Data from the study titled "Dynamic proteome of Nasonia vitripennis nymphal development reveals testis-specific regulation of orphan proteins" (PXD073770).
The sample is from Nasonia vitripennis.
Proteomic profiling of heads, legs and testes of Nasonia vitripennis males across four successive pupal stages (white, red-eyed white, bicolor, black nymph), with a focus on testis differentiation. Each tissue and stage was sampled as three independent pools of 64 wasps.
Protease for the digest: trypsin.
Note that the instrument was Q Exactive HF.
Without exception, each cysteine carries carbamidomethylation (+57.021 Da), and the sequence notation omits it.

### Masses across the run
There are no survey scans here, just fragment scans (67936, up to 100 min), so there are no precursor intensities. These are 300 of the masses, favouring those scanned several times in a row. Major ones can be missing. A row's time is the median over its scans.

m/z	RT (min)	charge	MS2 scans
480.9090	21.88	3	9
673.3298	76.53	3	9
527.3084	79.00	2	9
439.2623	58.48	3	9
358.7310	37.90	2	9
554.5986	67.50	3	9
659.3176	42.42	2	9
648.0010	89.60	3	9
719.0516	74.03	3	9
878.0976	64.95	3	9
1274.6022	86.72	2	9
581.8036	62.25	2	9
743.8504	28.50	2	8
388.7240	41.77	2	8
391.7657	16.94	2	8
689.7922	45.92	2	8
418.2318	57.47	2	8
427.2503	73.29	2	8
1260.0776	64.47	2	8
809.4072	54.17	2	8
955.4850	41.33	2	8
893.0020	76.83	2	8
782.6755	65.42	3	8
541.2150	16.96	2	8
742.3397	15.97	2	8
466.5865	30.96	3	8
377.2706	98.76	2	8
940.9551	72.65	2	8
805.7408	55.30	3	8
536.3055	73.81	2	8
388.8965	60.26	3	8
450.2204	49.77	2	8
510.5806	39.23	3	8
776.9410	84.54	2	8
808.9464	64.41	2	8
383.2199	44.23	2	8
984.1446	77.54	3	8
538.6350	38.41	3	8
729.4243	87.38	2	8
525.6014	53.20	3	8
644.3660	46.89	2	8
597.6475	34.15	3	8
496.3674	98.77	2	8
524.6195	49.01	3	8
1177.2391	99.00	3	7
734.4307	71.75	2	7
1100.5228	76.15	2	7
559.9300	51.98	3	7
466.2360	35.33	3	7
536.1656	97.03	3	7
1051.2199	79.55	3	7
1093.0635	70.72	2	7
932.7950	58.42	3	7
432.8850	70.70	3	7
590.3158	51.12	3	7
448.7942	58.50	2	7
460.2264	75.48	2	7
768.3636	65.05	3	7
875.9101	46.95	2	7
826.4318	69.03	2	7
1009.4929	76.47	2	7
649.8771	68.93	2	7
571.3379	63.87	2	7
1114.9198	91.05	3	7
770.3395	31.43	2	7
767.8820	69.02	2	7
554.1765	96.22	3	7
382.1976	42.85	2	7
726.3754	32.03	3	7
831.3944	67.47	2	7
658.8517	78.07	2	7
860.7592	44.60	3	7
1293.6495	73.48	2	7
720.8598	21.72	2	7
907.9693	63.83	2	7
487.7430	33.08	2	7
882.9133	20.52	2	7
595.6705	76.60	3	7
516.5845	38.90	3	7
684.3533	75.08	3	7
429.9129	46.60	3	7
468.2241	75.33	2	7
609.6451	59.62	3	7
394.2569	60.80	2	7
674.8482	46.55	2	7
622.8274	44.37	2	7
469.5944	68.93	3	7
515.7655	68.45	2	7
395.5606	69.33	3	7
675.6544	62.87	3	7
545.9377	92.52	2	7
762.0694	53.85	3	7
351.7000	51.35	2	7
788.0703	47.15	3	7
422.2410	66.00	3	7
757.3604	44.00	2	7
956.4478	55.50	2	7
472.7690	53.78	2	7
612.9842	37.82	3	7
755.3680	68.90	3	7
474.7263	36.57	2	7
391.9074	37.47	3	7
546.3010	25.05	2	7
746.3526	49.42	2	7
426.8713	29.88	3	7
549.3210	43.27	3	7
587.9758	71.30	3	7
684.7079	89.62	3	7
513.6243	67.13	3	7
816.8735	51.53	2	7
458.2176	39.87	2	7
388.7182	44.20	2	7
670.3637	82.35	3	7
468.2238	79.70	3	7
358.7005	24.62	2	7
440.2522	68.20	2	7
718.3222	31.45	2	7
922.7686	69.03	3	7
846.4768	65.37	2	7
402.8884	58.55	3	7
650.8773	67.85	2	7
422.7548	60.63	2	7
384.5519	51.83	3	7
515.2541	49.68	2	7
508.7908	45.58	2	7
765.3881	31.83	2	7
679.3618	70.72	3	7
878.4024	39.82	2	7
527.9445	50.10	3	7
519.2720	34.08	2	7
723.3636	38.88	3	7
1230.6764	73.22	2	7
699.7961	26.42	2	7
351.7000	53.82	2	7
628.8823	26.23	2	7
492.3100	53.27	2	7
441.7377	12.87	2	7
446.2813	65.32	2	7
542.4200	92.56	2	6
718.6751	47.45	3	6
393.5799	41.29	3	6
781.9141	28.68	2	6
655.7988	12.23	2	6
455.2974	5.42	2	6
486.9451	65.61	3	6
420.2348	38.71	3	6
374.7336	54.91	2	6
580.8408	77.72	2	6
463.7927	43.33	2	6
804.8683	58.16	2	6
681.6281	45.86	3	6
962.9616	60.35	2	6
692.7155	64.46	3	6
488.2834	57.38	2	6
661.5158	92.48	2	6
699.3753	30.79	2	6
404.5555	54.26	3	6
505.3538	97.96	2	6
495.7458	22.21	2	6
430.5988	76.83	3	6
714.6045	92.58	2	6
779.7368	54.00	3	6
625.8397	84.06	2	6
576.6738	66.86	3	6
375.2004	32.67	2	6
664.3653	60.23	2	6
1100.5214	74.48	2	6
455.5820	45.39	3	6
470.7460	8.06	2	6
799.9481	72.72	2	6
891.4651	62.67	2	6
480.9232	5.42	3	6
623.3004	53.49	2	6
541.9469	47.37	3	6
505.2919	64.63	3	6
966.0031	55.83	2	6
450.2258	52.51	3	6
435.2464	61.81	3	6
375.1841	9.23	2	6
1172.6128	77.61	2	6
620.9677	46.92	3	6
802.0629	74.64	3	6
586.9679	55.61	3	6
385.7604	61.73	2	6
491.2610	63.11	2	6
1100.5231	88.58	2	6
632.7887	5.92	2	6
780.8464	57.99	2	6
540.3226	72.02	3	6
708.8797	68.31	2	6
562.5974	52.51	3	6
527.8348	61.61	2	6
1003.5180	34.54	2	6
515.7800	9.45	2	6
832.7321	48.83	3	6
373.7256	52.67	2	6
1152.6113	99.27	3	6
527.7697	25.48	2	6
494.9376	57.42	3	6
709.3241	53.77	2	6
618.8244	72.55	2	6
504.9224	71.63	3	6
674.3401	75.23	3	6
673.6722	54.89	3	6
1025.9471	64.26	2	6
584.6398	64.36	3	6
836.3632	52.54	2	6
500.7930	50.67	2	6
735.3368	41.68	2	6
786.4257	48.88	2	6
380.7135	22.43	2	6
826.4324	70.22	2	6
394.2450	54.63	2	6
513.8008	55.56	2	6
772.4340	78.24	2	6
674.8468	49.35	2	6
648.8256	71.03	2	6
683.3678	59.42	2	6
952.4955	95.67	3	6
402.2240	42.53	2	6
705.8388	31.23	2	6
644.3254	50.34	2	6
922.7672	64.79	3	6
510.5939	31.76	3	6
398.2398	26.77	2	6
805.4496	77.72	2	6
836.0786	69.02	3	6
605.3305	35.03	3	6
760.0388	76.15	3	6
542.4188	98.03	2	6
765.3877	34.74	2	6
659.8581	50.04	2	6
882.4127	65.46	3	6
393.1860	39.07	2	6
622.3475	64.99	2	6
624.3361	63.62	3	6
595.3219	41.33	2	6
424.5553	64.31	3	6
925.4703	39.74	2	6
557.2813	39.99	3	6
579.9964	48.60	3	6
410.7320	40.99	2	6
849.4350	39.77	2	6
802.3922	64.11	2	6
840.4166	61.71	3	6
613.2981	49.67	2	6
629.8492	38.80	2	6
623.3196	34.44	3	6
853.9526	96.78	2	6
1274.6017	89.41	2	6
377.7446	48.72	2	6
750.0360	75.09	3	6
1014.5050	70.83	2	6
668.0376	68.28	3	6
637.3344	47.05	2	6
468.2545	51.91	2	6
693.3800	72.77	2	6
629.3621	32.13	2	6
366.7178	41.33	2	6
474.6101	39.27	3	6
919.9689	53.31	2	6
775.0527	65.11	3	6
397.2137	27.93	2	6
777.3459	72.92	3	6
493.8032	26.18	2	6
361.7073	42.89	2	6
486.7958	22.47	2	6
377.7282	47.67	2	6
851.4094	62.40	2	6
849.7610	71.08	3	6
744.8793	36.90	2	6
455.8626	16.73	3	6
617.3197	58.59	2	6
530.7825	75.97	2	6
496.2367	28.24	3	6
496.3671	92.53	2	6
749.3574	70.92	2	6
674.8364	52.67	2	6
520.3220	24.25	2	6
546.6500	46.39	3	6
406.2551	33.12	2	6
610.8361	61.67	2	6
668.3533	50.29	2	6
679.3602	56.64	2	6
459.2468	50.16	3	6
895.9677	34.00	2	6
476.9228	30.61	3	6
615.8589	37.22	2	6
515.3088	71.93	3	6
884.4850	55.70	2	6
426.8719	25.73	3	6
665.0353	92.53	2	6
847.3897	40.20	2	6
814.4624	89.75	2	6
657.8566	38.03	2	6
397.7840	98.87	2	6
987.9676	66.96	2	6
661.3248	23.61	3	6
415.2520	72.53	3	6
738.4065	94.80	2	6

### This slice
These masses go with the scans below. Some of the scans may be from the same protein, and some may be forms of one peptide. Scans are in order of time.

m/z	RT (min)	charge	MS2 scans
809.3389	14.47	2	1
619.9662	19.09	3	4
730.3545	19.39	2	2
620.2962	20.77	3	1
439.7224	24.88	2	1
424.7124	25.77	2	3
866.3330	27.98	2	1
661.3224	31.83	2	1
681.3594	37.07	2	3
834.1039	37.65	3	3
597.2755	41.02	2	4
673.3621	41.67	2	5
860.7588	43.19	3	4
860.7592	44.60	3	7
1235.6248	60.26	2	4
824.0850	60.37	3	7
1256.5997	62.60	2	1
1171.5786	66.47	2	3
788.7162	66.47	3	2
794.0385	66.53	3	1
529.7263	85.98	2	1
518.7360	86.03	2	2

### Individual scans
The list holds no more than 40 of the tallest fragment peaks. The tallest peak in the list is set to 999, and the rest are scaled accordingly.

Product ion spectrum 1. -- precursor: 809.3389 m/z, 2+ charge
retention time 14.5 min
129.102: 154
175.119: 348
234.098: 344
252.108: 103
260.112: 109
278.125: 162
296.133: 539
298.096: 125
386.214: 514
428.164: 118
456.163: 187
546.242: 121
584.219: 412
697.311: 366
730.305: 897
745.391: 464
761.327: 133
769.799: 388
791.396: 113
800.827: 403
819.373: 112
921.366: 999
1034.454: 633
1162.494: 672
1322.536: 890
Putative peptide: GTHCQICTNCPNR
Assignment confidence: secure, 99%
Fragment ions:
m/z 175.119: y1
m/z 386.214: y3
m/z 546.242: y4
m/z 761.327: y6
m/z 921.366: y7
m/z 1034.454: y8
m/z 1162.494: y9
m/z 1322.536: y10
m/z 730.305: y11++
m/z 296.133: b3
m/z 456.163: b4
m/z 584.219: b5
m/z 697.311: b6
m/z 278.125: b3-H2O
m/z 800.827: prec-NH3++
m/z 298.096: internal HC

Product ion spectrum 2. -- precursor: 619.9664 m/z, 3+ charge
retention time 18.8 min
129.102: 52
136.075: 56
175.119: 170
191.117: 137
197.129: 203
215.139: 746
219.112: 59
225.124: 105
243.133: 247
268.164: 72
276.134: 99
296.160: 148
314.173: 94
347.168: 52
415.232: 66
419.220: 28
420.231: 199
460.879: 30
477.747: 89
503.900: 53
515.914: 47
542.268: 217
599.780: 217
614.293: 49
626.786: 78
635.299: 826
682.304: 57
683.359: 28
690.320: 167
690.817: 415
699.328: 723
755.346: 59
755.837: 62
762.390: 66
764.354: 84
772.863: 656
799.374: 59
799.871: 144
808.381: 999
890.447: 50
Putative peptide: ELAFQADEDRKNHER
Assignment confidence: secure, 99%
Fragment ions:
m/z 175.119: y1
m/z 683.359: y5
m/z 420.231: y6++
m/z 477.747: y7++
m/z 542.268: y8++
m/z 599.780: y9++
m/z 635.299: y10++
m/z 699.328: y11++
m/z 772.863: y12++
m/z 808.381: y13++
m/z 243.133: b2
m/z 314.173: b3
m/z 626.786: y10-NH3++
m/z 690.320: y11-H2O++
m/z 690.817: y11-NH3++
m/z 764.354: y12-NH3++
m/z 799.374: y13-H2O++
m/z 799.871: y13-NH3++
m/z 225.124: b2-H2O
m/z 296.160: b3-H2O
m/z 215.139: a2
m/z 614.293: prec-NH3+++
m/z 191.117: internal AF-CO
m/z 219.112: internal AF
m/z 276.134: internal FQ
m/z 347.168: internal AFQ

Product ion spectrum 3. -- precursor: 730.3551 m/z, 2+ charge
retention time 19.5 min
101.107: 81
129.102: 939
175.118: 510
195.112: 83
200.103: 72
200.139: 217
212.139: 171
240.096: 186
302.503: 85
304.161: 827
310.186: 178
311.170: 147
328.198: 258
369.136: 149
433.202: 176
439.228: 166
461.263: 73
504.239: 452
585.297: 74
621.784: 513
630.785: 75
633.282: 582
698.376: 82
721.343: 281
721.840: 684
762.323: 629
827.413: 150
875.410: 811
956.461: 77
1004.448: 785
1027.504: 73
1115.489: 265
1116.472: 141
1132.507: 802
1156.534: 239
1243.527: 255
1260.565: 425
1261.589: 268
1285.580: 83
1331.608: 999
Putative peptide: KAQQELEEAEER
Assignment confidence: secure, 99%
Fragment ions:
m/z 175.118: y1
m/z 304.161: y2
m/z 433.202: y3
m/z 504.239: y4
m/z 633.282: y5
m/z 762.323: y6
m/z 875.410: y7
m/z 1004.448: y8
m/z 1132.507: y9
m/z 1260.565: y10
m/z 630.785: y10++
m/z 1331.608: y11
m/z 200.139: b2
m/z 328.198: b3
m/z 585.297: b5
m/z 698.376: b6
m/z 956.461: b8
m/z 1027.504: b9
m/z 1156.534: b10
m/z 1285.580: b11
m/z 1115.489: y9-NH3
m/z 621.784: y10-H2O++
m/z 310.186: b3-H2O
m/z 311.170: b3-NH3
m/z 439.228: b4-NH3
m/z 101.107: a1
m/z 721.343: prec-H2O++
m/z 721.840: prec-NH3++
m/z 200.103: internal AQ

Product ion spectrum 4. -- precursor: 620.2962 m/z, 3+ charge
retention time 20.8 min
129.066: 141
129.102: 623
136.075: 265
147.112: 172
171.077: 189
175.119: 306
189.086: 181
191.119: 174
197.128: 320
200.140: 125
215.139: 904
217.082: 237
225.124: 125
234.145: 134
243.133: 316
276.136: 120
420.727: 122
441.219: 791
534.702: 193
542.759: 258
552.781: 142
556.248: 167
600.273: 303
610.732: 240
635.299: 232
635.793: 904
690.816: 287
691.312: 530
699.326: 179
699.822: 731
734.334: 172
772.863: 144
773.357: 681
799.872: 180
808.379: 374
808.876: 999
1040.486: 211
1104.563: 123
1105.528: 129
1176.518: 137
Against scan 2, the neutral mass is about 0.99 Da heavier. Shared peaks include scan 2's b2 and y1. Moved by the same mass, divided by the ion's charge: that scan's y6++ to 420.727, y8++ to 542.759, y9++ to 600.273, y10++ to 635.793, y11++ to 699.822.
Putative peptide: ELAFQADEDRKN(deam)HER
Assignment confidence: secure, 98%
Fragment ions:
m/z 175.119: y1
m/z 441.219: y3
m/z 556.248: y4
m/z 420.727: y6++
m/z 542.759: y8++
m/z 600.273: y9++
m/z 635.793: y10++
m/z 699.822: y11++
m/z 773.357: y12++
m/z 808.876: y13++
m/z 243.133: b2
m/z 690.816: y11-H2O++
m/z 691.312: y11-NH3++
m/z 799.872: y13-H2O++
m/z 225.124: b2-H2O
m/z 215.139: a2
m/z 276.136: internal FQ

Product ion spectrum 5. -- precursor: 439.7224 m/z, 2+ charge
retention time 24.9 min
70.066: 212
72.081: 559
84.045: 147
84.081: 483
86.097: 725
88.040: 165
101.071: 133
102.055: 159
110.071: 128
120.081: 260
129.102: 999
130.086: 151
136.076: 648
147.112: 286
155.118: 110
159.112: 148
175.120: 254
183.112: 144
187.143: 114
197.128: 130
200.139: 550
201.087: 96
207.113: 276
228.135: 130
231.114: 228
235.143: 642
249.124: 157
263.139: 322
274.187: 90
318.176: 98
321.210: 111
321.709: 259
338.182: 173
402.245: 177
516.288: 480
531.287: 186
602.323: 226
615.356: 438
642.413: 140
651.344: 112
Putative peptide: EFAEQVR
Assignment confidence: probable, 90%
Fragment ions:
m/z 175.120: y1
m/z 274.187: y2
m/z 402.245: y3
m/z 531.287: y4
m/z 602.323: y5
m/z 102.055: a1
m/z 249.124: a2
m/z 72.081: V immonium
m/z 84.045: E-H2O immonium
m/z 101.071: Q immonium
m/z 120.081: F immonium

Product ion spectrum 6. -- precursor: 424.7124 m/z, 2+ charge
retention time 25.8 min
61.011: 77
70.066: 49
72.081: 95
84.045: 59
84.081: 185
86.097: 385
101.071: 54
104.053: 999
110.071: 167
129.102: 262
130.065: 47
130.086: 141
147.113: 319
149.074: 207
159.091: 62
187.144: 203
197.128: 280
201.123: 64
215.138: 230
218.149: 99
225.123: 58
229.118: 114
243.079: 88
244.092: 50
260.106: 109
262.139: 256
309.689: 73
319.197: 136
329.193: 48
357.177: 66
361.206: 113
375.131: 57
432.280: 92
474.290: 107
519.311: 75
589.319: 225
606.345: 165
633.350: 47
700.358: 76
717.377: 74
Putative peptide: MQDLVDK
Assignment confidence: secure, 99%
Fragment ions:
m/z 147.113: y1
m/z 262.139: y2
m/z 361.206: y3
m/z 474.290: y4
m/z 589.319: y5
m/z 717.377: y6
m/z 260.106: b2
m/z 375.131: b3
m/z 129.102: y1-H2O
m/z 130.086: y1-NH3
m/z 243.079: b2-NH3
m/z 201.123: internal DL-CO
m/z 229.118: internal DL
m/z 244.092: internal QD
m/z 357.177: internal QDL
m/z 72.081: V immonium
m/z 84.045: Q-NH3 immonium
m/z 84.081: K-NH3 immonium
m/z 86.097: L/I immonium
m/z 101.071: Q immonium
m/z 104.053: M immonium

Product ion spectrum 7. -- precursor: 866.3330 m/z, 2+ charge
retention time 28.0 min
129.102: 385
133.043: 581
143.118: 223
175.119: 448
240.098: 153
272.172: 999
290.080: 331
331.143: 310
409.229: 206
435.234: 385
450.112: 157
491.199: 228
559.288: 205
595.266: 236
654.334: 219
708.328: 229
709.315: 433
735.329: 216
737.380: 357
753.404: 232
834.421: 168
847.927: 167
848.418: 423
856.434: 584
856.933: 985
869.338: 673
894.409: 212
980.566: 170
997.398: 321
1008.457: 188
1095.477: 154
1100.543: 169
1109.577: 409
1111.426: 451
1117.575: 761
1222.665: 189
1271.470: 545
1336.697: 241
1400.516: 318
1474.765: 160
Putative peptide: GICECNQCNCYPR selected as M+1
Assignment confidence: secure, 99%
Fragment ions:
m/z 175.119: y1
m/z 272.172: y2
m/z 435.234: y3
m/z 595.266: y4
m/z 709.315: y5
m/z 869.338: y6
m/z 997.398: y7
m/z 1271.470: y9
m/z 1400.516: y10
m/z 331.143: b3
m/z 143.118: a2
m/z 450.112: internal CEC
m/z 133.043: C(cam) immonium

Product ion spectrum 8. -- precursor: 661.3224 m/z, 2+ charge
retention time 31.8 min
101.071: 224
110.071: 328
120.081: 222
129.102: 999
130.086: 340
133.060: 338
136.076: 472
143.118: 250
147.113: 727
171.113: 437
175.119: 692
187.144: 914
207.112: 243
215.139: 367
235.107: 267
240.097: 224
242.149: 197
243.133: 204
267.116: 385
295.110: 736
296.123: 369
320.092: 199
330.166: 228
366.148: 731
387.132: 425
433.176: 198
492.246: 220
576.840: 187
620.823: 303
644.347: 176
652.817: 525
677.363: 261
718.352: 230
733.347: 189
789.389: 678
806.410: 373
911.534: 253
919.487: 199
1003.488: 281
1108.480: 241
Putative peptide: IGM(ox)DVAASEFHK selected as M+1
Assignment confidence: favoured, 80%
Fragment ions:
m/z 147.113: y1
m/z 718.352: y6
m/z 789.389: y7
m/z 1003.488: y9
m/z 171.113: b2
m/z 433.176: b4
m/z 129.102: y1-H2O
m/z 130.086: y1-NH3
m/z 143.118: a2
m/z 242.149: internal VAA
m/z 320.092: internal GM(ox)D
m/z 110.071: H immonium
m/z 120.081: F immonium

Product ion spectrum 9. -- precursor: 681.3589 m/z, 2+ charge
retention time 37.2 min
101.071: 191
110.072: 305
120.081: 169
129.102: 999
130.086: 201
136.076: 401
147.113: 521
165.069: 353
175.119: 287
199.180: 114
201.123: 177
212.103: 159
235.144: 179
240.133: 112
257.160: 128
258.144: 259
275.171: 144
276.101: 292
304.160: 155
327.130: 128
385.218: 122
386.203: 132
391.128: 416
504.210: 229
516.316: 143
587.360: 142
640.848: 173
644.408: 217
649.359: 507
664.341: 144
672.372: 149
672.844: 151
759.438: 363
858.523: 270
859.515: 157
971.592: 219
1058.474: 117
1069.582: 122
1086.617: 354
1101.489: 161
Putative peptide: M(ox)QDLVDKLQQK
Assignment confidence: secure, 99%
Fragment ions:
m/z 147.113: y1
m/z 275.171: y2
m/z 516.316: y4
m/z 644.408: y5
m/z 759.438: y6
m/z 971.592: y8
m/z 1086.617: y9
m/z 276.101: b2
m/z 391.128: b3
m/z 504.210: b4
m/z 129.102: y1-H2O
m/z 130.086: y1-NH3
m/z 257.160: y2-H2O
m/z 258.144: y2-NH3
m/z 385.218: y3-H2O
m/z 386.203: y3-NH3
m/z 1069.582: y9-NH3
m/z 212.103: b2-CH4SO
m/z 327.130: b3-CH4SO
m/z 649.359: prec-CH4SO++
m/z 672.844: prec-NH3++
m/z 101.071: Q immonium

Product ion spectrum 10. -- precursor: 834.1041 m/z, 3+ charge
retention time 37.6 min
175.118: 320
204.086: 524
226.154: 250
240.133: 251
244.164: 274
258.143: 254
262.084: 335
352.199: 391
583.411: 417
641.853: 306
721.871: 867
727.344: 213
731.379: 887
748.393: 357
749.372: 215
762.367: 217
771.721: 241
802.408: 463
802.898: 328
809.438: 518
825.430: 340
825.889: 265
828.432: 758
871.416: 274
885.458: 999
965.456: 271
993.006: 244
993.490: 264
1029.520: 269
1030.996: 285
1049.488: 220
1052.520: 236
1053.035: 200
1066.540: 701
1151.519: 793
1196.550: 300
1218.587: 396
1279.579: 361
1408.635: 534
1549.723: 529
Putative peptide: GISPAPHRPVNRPQFDGSAFPPR
Assignment confidence: probable, 90%
Fragment ions:
m/z 175.118: y1
m/z 731.379: y7
m/z 993.490: y9
m/z 1218.587: y11
m/z 258.143: b3
m/z 641.853: b12++
m/z 885.458: b16++
m/z 993.006: b19++
m/z 1066.540: b20++
m/z 352.199: y3-NH3
m/z 1029.520: y18-NH3++
m/z 240.133: b3-H2O
m/z 828.432: prec-NH3+++

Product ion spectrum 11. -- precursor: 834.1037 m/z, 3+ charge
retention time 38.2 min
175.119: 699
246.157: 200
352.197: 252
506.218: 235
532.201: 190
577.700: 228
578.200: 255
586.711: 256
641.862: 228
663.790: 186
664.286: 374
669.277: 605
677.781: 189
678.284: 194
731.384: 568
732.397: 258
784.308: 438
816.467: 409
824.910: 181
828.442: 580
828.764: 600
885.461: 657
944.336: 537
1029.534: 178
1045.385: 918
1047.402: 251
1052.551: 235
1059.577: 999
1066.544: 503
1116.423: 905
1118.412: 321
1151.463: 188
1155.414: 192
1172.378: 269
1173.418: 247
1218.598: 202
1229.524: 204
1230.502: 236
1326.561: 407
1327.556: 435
Same precursor as scan 10. Recurring here: that scan's b12++, b16++, b20++, y1, y7 and y11.
Putative peptide: GISPAPHRPVNRPQFDGSAFPPR
Assignment confidence: uncertain, 60%
Fragment ions:
m/z 175.119: y1
m/z 731.384: y7
m/z 1218.598: y11
m/z 641.862: b12++
m/z 885.461: b16++
m/z 1066.544: b20++
m/z 352.197: y3-NH3
m/z 1029.534: y18-NH3++
Looks chimeric with: TPCDQAHDCSPLATCDYSEDR [z=3] - y4 506.218, y6 784.308, y7 944.336, y8 1045.385, y9 1116.423, y11 1326.561

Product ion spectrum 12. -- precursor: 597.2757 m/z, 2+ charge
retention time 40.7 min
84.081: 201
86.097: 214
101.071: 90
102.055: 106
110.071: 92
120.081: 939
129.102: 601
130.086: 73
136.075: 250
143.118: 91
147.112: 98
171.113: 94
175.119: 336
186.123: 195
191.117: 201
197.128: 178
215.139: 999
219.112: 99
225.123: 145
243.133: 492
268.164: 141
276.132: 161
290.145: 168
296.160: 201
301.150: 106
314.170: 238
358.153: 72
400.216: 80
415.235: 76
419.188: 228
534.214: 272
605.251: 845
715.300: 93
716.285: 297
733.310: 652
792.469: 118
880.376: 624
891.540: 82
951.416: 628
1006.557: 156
Against scan 2, this peptide measures about 664.34 Da lighter. Recurring here: scan 2's b2, b3 and y1.
Putative peptide: ELAFQADEDR
Assignment confidence: secure, 99%
Fragment ions:
m/z 175.119: y1
m/z 290.145: y2
m/z 419.188: y3
m/z 534.214: y4
m/z 605.251: y5
m/z 733.310: y6
m/z 880.376: y7
m/z 951.416: y8
m/z 243.133: b2
m/z 314.170: b3
m/z 715.300: y6-H2O
m/z 716.285: y6-NH3
m/z 358.153: y6-H2O++
m/z 225.123: b2-H2O
m/z 296.160: b3-H2O
m/z 102.055: a1
m/z 215.139: a2
m/z 191.117: internal AF-CO
m/z 219.112: internal AF
m/z 276.132: internal FQ
m/z 86.097: L/I immonium
m/z 101.071: Q immonium
m/z 120.081: F immonium

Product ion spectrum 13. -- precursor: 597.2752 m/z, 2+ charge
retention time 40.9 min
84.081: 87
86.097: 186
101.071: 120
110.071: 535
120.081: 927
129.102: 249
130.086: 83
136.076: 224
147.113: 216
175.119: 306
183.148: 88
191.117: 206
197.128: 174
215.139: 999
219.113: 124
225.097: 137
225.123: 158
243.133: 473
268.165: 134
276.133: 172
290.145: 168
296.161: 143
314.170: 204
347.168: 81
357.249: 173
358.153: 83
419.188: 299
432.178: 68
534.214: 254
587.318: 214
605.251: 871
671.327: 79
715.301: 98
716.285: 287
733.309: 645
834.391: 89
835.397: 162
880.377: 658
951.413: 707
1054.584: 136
The same precursor as scan 12 and at about the same time. Recurring here: that scan's y1, y2, y3, y4, y5, y6, y7 and y8.
Putative peptide: ELAFQADEDR
Assignment confidence: secure, 99%
Fragment ions:
m/z 175.119: y1
m/z 290.145: y2
m/z 419.188: y3
m/z 534.214: y4
m/z 605.251: y5
m/z 733.309: y6
m/z 880.377: y7
m/z 951.413: y8
m/z 243.133: b2
m/z 314.170: b3
m/z 715.301: y6-H2O
m/z 716.285: y6-NH3
m/z 358.153: y6-H2O++
m/z 432.178: y7-NH3++
m/z 225.123: b2-H2O
m/z 296.161: b3-H2O
m/z 215.139: a2
m/z 191.117: internal AF-CO
m/z 219.113: internal AF
m/z 276.133: internal FQ
m/z 347.168: internal AFQ
m/z 86.097: L/I immonium
m/z 101.071: Q immonium
m/z 120.081: F immonium

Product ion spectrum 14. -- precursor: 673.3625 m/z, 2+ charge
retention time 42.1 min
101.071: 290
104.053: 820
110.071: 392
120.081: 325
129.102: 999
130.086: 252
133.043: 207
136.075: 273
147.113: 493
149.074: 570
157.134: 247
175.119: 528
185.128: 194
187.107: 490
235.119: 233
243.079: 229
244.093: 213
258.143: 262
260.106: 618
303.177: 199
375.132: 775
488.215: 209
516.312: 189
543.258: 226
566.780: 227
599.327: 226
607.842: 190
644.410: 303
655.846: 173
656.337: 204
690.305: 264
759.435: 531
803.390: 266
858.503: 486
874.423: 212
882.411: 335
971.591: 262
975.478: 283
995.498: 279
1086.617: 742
Relative to scan 9, this peptide measures about 15.99 Da lighter. The peaks in common include scan 9's y1, y4, y5, y6, y8 and y9. Moved by the same mass: scan 9's b2 to 260.106, b3 to 375.132, b4 to 488.215.
Putative peptide: MQDLVDKLQQK
Assignment confidence: secure, 99%
Fragment ions:
m/z 147.113: y1
m/z 516.312: y4
m/z 644.410: y5
m/z 759.435: y6
m/z 858.503: y7
m/z 971.591: y8
m/z 1086.617: y9
m/z 607.842: y10++
m/z 260.106: b2
m/z 375.132: b3
m/z 488.215: b4
m/z 129.102: y1-H2O
m/z 130.086: y1-NH3
m/z 258.143: y2-NH3
m/z 599.327: y10-NH3++
m/z 243.079: b2-NH3
m/z 244.093: internal QD
m/z 101.071: Q immonium
m/z 104.053: M immonium

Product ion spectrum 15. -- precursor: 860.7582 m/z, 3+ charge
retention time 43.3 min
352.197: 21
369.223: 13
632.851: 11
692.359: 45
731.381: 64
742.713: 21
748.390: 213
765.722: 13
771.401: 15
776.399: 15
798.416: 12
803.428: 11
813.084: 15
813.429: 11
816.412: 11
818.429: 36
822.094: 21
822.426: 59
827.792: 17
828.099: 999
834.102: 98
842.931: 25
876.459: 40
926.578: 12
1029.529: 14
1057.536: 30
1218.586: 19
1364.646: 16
Putative peptide: GIS(ph)PAPHRPVNRPQFDGSAFPPR
Assignment confidence: uncertain, 50%
Fragment ions:
m/z 369.223: y3
m/z 731.381: y7
m/z 1218.586: y11
m/z 842.931: y15++
m/z 748.390: y20+++
m/z 352.197: y3-NH3
m/z 1029.529: y18-NH3++
m/z 632.851: b12-H3PO4++
m/z 876.459: b16-H3PO4++
m/z 1057.536: b20-H3PO4++
m/z 828.099: prec-H3PO4+++

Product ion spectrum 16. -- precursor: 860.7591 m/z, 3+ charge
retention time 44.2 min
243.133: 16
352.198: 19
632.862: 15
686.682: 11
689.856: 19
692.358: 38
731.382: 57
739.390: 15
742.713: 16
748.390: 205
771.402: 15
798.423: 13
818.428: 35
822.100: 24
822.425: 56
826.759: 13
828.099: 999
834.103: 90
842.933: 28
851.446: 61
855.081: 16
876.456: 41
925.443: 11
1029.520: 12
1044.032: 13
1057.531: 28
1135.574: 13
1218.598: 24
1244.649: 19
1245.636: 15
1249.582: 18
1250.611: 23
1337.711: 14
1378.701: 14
Relative to scan 10, the neutral mass is about 79.97 Da heavier. Shared peaks include scan 10's y7 and y11. Shifted by that mass, divided by the ion's charge: that scan's b16++ to 925.443.
Putative peptide: GIS(ph)PAPHRPVNRPQFDGSAFPPR
Assignment confidence: uncertain, 50%
Fragment ions:
m/z 731.382: y7
m/z 1218.598: y11
m/z 842.933: y15++
m/z 748.390: y20+++
m/z 925.443: b16++
m/z 352.198: y3-NH3
m/z 1029.520: y18-NH3++
m/z 798.423: b8-H3PO4
m/z 632.862: b12-H3PO4++
m/z 876.456: b16-H3PO4++
m/z 1057.531: b20-H3PO4++
m/z 828.099: prec-H3PO4+++
m/z 855.081: prec-NH3+++

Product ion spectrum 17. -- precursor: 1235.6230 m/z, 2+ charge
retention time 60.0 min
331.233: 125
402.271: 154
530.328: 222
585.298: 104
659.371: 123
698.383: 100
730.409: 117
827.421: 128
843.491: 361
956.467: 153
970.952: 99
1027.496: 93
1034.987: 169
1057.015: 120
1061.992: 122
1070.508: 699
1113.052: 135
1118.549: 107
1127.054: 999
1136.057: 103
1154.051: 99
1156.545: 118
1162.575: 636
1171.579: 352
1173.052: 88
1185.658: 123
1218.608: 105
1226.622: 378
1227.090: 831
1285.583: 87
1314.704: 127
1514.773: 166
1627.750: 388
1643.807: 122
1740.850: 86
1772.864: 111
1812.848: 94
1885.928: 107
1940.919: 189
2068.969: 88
Compared with scan 3, the neutral mass is about 1010.54 Da heavier. Recurring here: that scan's b5, b6, b8, b9, b10 and b11. Moved by the same mass: scan 3's y1 to 1185.658 (y11 here), y2 to 1314.704 (y12 here), y4 to 1514.773 (y14 here), y5 to 1643.807 (y15 here), y6 to 1772.864 (y16 here).
Putative peptide: KAQQELEEAEERADLAEQAIAK
Assignment confidence: secure, 99%
Fragment ions:
m/z 331.233: y3
m/z 402.271: y4
m/z 530.328: y5
m/z 659.371: y6
m/z 730.409: y7
m/z 843.491: y8
m/z 1185.658: y11
m/z 1314.704: y12
m/z 1514.773: y14
m/z 1643.807: y15
m/z 1772.864: y16
m/z 1885.928: y17
m/z 1136.057: y20++
m/z 1171.579: y21++
m/z 585.298: b5
m/z 698.383: b6
m/z 827.421: b7
m/z 956.467: b8
m/z 1027.496: b9
m/z 1156.545: b10
m/z 1285.583: b11
m/z 1627.750: b14
m/z 1740.850: b15
m/z 1940.919: b17
m/z 970.952: b17++
m/z 2068.969: b18
m/z 1034.987: b18++
m/z 1070.508: b19++
m/z 1127.054: b20++
m/z 1162.575: b21++
m/z 1061.992: b19-NH3++
m/z 1118.549: b20-NH3++
m/z 1154.051: b21-NH3++
m/z 1226.622: prec-H2O++
m/z 1227.090: prec-NH3++

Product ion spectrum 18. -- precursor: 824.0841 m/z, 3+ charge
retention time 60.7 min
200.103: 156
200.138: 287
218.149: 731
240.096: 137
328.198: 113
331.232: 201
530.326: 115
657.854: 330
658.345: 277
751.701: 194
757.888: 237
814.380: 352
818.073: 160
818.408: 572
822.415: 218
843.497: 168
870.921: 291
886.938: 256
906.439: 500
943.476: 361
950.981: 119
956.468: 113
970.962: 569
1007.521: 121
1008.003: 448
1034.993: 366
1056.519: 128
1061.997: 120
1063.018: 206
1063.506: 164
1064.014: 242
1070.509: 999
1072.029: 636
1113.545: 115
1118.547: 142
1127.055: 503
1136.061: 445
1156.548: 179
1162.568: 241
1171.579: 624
Same neutral mass as scan 17, at another charge. The peaks in common include that scan's b19++, b20++, b21++, y3, y5, y8, y20++ and y21++.
Putative peptide: KAQQELEEAEERADLAEQAIAK
Assignment confidence: secure, 99%
Fragment ions:
m/z 218.149: y2
m/z 331.232: y3
m/z 530.326: y5
m/z 843.497: y8
m/z 657.854: y12++
m/z 757.888: y14++
m/z 822.415: y15++
m/z 886.938: y16++
m/z 943.476: y17++
m/z 1008.003: y18++
m/z 1072.029: y19++
m/z 1136.061: y20++
m/z 1171.579: y21++
m/z 200.138: b2
m/z 328.198: b3
m/z 956.468: b8
m/z 1156.548: b10
m/z 814.380: b14++
m/z 870.921: b15++
m/z 906.439: b16++
m/z 970.962: b17++
m/z 1034.993: b18++
m/z 1070.509: b19++
m/z 1127.055: b20++
m/z 1162.568: b21++
m/z 1063.018: y19-H2O++
m/z 1063.506: y19-NH3++
m/z 1061.997: b19-NH3++
m/z 1118.547: b20-NH3++
m/z 818.073: prec-H2O+++
m/z 818.408: prec-NH3+++
m/z 200.103: internal AQ
m/z 1064.014: y19-NH3++ isotope

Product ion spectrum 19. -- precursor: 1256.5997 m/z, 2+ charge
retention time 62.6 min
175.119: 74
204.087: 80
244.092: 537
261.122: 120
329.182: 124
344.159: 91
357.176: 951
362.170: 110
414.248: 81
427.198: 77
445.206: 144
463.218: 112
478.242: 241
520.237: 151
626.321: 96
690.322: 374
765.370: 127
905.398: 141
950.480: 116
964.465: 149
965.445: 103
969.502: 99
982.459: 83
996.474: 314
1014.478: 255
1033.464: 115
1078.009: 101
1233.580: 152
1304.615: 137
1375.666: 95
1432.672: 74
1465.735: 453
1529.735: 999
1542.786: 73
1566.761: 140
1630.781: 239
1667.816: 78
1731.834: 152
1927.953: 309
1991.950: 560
Putative peptide: unknown

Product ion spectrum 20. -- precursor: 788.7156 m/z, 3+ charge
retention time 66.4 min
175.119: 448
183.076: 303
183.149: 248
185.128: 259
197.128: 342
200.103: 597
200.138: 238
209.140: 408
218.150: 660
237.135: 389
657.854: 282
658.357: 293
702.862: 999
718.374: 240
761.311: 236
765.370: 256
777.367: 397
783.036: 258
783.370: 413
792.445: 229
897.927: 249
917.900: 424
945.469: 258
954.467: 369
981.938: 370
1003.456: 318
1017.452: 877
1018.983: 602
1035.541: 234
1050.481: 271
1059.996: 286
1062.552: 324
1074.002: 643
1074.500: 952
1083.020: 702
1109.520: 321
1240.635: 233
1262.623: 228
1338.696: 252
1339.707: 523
Compared with scan 18, this peptide measures about 106.11 Da lighter. Shared peaks include that scan's y2 and y12++. Moved by the same mass, divided by the ion's charge: that scan's b17++ to 917.900 (b16++ here), b18++ to 981.938 (b17++ here), b19++ to 1017.452 (b18++ here), b20++ to 1074.002 (b19++ here), b21++ to 1109.520 (b20++ here).
Putative peptide: AQQELEEAEERADLAEQAIAK with a sodium ion in place of a proton (+21.982 Da); the site is not settled
Assignment confidence: probable, 90%
Fragment ions:
m/z 218.150: y2
m/z 657.854: y12++
m/z 897.927: y16++
m/z 954.467: y17++
m/z 1018.983: y18++
m/z 1083.020: y19++
m/z 200.103: b2
m/z 917.900: b16++
m/z 981.938: b17++
m/z 1017.452: b18++
m/z 1074.002: b19++
m/z 1109.520: b20++
m/z 200.138: y2-H2O
m/z 945.469: y17-H2O++
m/z 1074.500: y19-NH3++
m/z 183.076: b2-NH3
m/z 783.036: prec-NH3+++
m/z 185.128: internal LA
m/z 658.357: y12++ isotope
m/z 783.370: prec-NH3+++ isotope

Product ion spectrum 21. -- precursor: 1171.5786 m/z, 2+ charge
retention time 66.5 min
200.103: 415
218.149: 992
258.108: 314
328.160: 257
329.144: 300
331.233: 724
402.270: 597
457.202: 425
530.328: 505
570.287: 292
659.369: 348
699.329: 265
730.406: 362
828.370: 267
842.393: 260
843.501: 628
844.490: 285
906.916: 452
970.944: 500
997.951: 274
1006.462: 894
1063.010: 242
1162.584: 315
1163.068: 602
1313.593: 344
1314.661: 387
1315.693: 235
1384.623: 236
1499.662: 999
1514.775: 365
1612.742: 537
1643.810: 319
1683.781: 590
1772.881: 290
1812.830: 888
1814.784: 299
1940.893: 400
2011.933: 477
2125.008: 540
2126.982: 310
Relative to scan 20, this peptide measures about 21.98 Da lighter. Shared peaks include that scan's b2 and y2. Moved by the same mass, divided by the ion's charge: that scan's b16++ to 906.916, b17++ to 970.944, b18++ to 1006.462, b19++ to 1063.010.
Putative peptide: AQQELEEAEERADLAEQAIAK
Assignment confidence: secure, 99%
Fragment ions:
m/z 218.149: y2
m/z 331.233: y3
m/z 402.270: y4
m/z 530.328: y5
m/z 659.369: y6
m/z 730.406: y7
m/z 843.501: y8
m/z 1514.775: y14
m/z 1643.810: y15
m/z 1772.881: y16
m/z 200.103: b2
m/z 328.160: b3
m/z 457.202: b4
m/z 570.287: b5
m/z 699.329: b6
m/z 828.370: b7
m/z 1313.593: b11
m/z 1384.623: b12
m/z 1499.662: b13
m/z 1612.742: b14
m/z 1683.781: b15
m/z 842.393: b15++
m/z 1812.830: b16
m/z 906.916: b16++
m/z 1940.893: b17
m/z 970.944: b17++
m/z 2011.933: b18
m/z 1006.462: b18++
m/z 2125.008: b19
m/z 1063.010: b19++
m/z 997.951: b18-NH3++
m/z 1162.584: prec-H2O++
m/z 1163.068: prec-NH3++
m/z 258.108: internal QE
m/z 329.144: internal AEQ

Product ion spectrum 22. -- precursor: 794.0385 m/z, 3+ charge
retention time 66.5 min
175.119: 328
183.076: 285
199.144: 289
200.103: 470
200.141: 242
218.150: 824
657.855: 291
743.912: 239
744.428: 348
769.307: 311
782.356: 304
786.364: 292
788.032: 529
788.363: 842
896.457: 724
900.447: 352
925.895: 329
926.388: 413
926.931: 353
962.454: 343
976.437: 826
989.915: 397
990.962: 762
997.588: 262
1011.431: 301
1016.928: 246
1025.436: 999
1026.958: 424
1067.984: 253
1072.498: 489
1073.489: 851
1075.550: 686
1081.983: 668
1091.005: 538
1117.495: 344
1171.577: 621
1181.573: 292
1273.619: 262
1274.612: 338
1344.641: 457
Compared with scan 21, this peptide measures about 37.95 Da heavier. The peaks in common include scan 21's b2 and y2. Moved by the same mass, divided by the ion's charge: that scan's b16++ to 925.895, b17++ to 989.915, b18++ to 1025.436, b19++ to 1081.983.
Putative peptide: AQQELEEAEERADLAEQAIAK with a potassium ion in place of a proton (+37.956 Da) (unlocalised)
Assignment confidence: probable, 90%
Fragment ions:
m/z 218.150: y2
m/z 657.855: y12++
m/z 962.454: y17++
m/z 1026.958: y18++
m/z 1091.005: y19++
m/z 200.103: b2
m/z 769.307: b13++
m/z 925.895: b16++
m/z 989.915: b17++
m/z 1025.436: b18++
m/z 1081.983: b19++
m/z 1117.495: b20++
m/z 200.141: y2-H2O
m/z 183.076: b2-NH3
m/z 1016.928: b18-NH3++
m/z 1073.489: b19-NH3++
m/z 788.032: prec-H2O+++
m/z 788.363: prec-NH3+++
m/z 926.388: b16++ isotope

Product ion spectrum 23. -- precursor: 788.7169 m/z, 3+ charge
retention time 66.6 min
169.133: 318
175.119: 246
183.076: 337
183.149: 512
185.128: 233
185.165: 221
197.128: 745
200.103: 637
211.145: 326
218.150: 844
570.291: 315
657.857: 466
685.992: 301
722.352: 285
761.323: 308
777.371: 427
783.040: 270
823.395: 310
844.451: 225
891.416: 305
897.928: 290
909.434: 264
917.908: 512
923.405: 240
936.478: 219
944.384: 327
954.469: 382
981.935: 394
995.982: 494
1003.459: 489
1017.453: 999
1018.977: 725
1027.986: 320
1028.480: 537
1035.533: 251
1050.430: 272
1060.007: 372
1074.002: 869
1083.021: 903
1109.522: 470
The same precursor as scan 20 and at about the same time. A modification may sit on another residue here, which would move the fragments between the two sites. The peaks in common include scan 20's b18++, b19++, b20++, y2, y12++, y16++, y17++ and y19++.
Putative peptide: AQQELEEAEERADLAEQAIAK with a sodium ion in place of a proton (+21.982 Da) (unlocalised)
Assignment confidence: probable, 90%
Fragment ions:
m/z 218.150: y2
m/z 657.857: y12++
m/z 897.928: y16++
m/z 954.469: y17++
m/z 1083.021: y19++
m/z 722.352: y19+++
m/z 200.103: b2
m/z 570.291: b5
m/z 1050.430: b9
m/z 761.323: b13++
m/z 917.908: b16++
m/z 981.935: b17++
m/z 1017.453: b18++
m/z 1074.002: b19++
m/z 1109.522: b20++
m/z 183.076: b2-NH3
m/z 783.040: prec-NH3+++
m/z 185.128: internal LA

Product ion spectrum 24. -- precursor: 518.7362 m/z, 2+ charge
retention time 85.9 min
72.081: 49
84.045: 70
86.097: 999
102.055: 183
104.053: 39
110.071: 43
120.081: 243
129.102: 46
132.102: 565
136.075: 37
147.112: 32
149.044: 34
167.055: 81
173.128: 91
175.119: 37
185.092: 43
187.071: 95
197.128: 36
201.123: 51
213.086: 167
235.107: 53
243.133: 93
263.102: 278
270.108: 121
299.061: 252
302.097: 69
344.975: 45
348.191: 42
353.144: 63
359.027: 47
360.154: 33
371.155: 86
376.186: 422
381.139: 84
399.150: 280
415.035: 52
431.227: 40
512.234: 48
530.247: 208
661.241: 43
Putative peptide: FDLMPDGEL
Assignment confidence: secure, 98%
Fragment ions:
m/z 132.102: y1
m/z 530.247: y5
m/z 263.102: b2
m/z 376.186: b3
m/z 243.133: y2-H2O
m/z 512.234: y5-H2O
m/z 235.107: a2
m/z 348.191: a3
m/z 185.092: internal PD-CO
m/z 187.071: internal GE
m/z 213.086: internal PD
m/z 270.108: internal PDG
m/z 302.097: internal DGE
m/z 399.150: internal PDGE
m/z 84.045: E-H2O immonium
m/z 86.097: L/I immonium
m/z 102.055: E immonium
m/z 104.053: M immonium
m/z 120.081: F immonium

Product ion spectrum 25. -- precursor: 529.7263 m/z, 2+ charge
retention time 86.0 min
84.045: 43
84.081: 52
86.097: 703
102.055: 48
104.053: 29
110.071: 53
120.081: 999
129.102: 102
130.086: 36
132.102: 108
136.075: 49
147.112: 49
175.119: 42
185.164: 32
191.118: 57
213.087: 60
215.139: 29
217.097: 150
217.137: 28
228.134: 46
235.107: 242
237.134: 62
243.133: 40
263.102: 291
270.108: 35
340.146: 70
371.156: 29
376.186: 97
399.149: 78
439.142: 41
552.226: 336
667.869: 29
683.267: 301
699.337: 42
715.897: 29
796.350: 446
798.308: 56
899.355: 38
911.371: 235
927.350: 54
Compared with scan 24, this peptide measures about 21.98 Da heavier. Recurring here: that scan's b2, b3 and y1. Moved by the same mass: that scan's y5 to 552.226.
Putative peptide: FDLMPDGEL with a sodium ion in place of a proton (+21.982 Da) (unlocalised)
Assignment confidence: probable, 90%
Fragment ions:
m/z 132.102: y1
m/z 340.146: y3
m/z 552.226: y5
m/z 683.267: y6
m/z 796.350: y7
m/z 911.371: y8
m/z 263.102: b2
m/z 376.186: b3
m/z 927.350: b8
m/z 235.107: a2
m/z 899.355: a8
m/z 213.087: internal PD
m/z 270.108: internal PDG
m/z 86.097: L/I immonium
m/z 104.053: M immonium
m/z 120.081: F immonium

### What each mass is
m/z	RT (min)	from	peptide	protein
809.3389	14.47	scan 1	GTHCQICTNCPNR	Integrin beta (A0A7M7Q4J8)
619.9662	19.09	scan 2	ELAFQADEDRKNHER	Myosin heavy chain, muscle (A0A7M7QTN5)
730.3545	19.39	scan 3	KAQQELEEAEER	Myosin heavy chain, muscle (A0A7M7QTN5)
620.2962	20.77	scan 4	ELAFQADEDRKN(deam)HER	Myosin heavy chain, muscle (A0A7M7QTN5)
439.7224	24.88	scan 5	EFAEQVR	Integrin beta (A0A7M7Q4J8)
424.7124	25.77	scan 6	MQDLVDK	Myosin heavy chain, muscle (A0A7M7QTN5)
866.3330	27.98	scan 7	GICECNQCNCYPR selected as M+1	Integrin beta (A0A7M7Q4J8)
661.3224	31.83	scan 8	IGM(ox)DVAASEFHK selected as M+1 (uncertain)	Enolase (A0A7M7GCS8), if the peptide is right
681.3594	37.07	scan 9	M(ox)QDLVDKLQQK	Myosin heavy chain, muscle (A0A7M7QTN5)
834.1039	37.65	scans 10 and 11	GISPAPHRPVNRPQFDGSAFPPR	Myosin heavy chain, muscle (A0A7M7QTN5)
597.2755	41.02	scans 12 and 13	ELAFQADEDR	Myosin heavy chain, muscle (A0A7M7QTN5)
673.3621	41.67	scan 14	MQDLVDKLQQK	Myosin heavy chain, muscle (A0A7M7QTN5)
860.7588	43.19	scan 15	GIS(ph)PAPHRPVNRPQFDGSAFPPR (uncertain)	Myosin heavy chain, muscle (A0A7M7QTN5), if the peptide is right
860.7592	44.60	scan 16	GIS(ph)PAPHRPVNRPQFDGSAFPPR (uncertain)	Myosin heavy chain, muscle (A0A7M7QTN5), if the peptide is right
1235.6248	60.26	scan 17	KAQQELEEAEERADLAEQAIAK	Myosin heavy chain, muscle (A0A7M7QTN5)
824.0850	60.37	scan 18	KAQQELEEAEERADLAEQAIAK	Myosin heavy chain, muscle (A0A7M7QTN5)
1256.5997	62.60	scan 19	no label	-
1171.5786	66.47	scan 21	AQQELEEAEERADLAEQAIAK	Myosin heavy chain, muscle (A0A7M7QTN5)
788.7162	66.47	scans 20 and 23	AQQELEEAEERADLAEQAIAK + a sodium ion in place of a proton (+21.982 Da) (site open)	Myosin heavy chain, muscle (A0A7M7QTN5)
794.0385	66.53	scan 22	AQQELEEAEERADLAEQAIAK, carrying a potassium ion in place of a proton (+37.956 Da) at an undetermined site	Myosin heavy chain, muscle (A0A7M7QTN5)
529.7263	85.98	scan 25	FDLMPDGEL with a sodium ion in place of a proton (+21.982 Da) (unlocalised)	Myosin heavy chain, muscle (A0A7M7QTN5)
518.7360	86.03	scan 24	FDLMPDGEL	Myosin heavy chain, muscle (A0A7M7QTN5)

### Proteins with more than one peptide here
- Scans 1, 5 and 7: 3 peptides of Integrin beta (A0A7M7Q4J8). These scans cover residues 258-264, 563-575 and 663-675 of its 840 residues.
- Scans 2, 3, 4, 6, 9, 10, 12, 13, 14, 17, 18, 20, 21, 22, 23, 24 and 25: 9 peptides of Myosin heavy chain, muscle (A0A7M7QTN5). These scans cover residues 1851-1876, 1900-1921 and 1934-1965 of its 1965 residues. Scans 11, 15 and 16 may belong here too.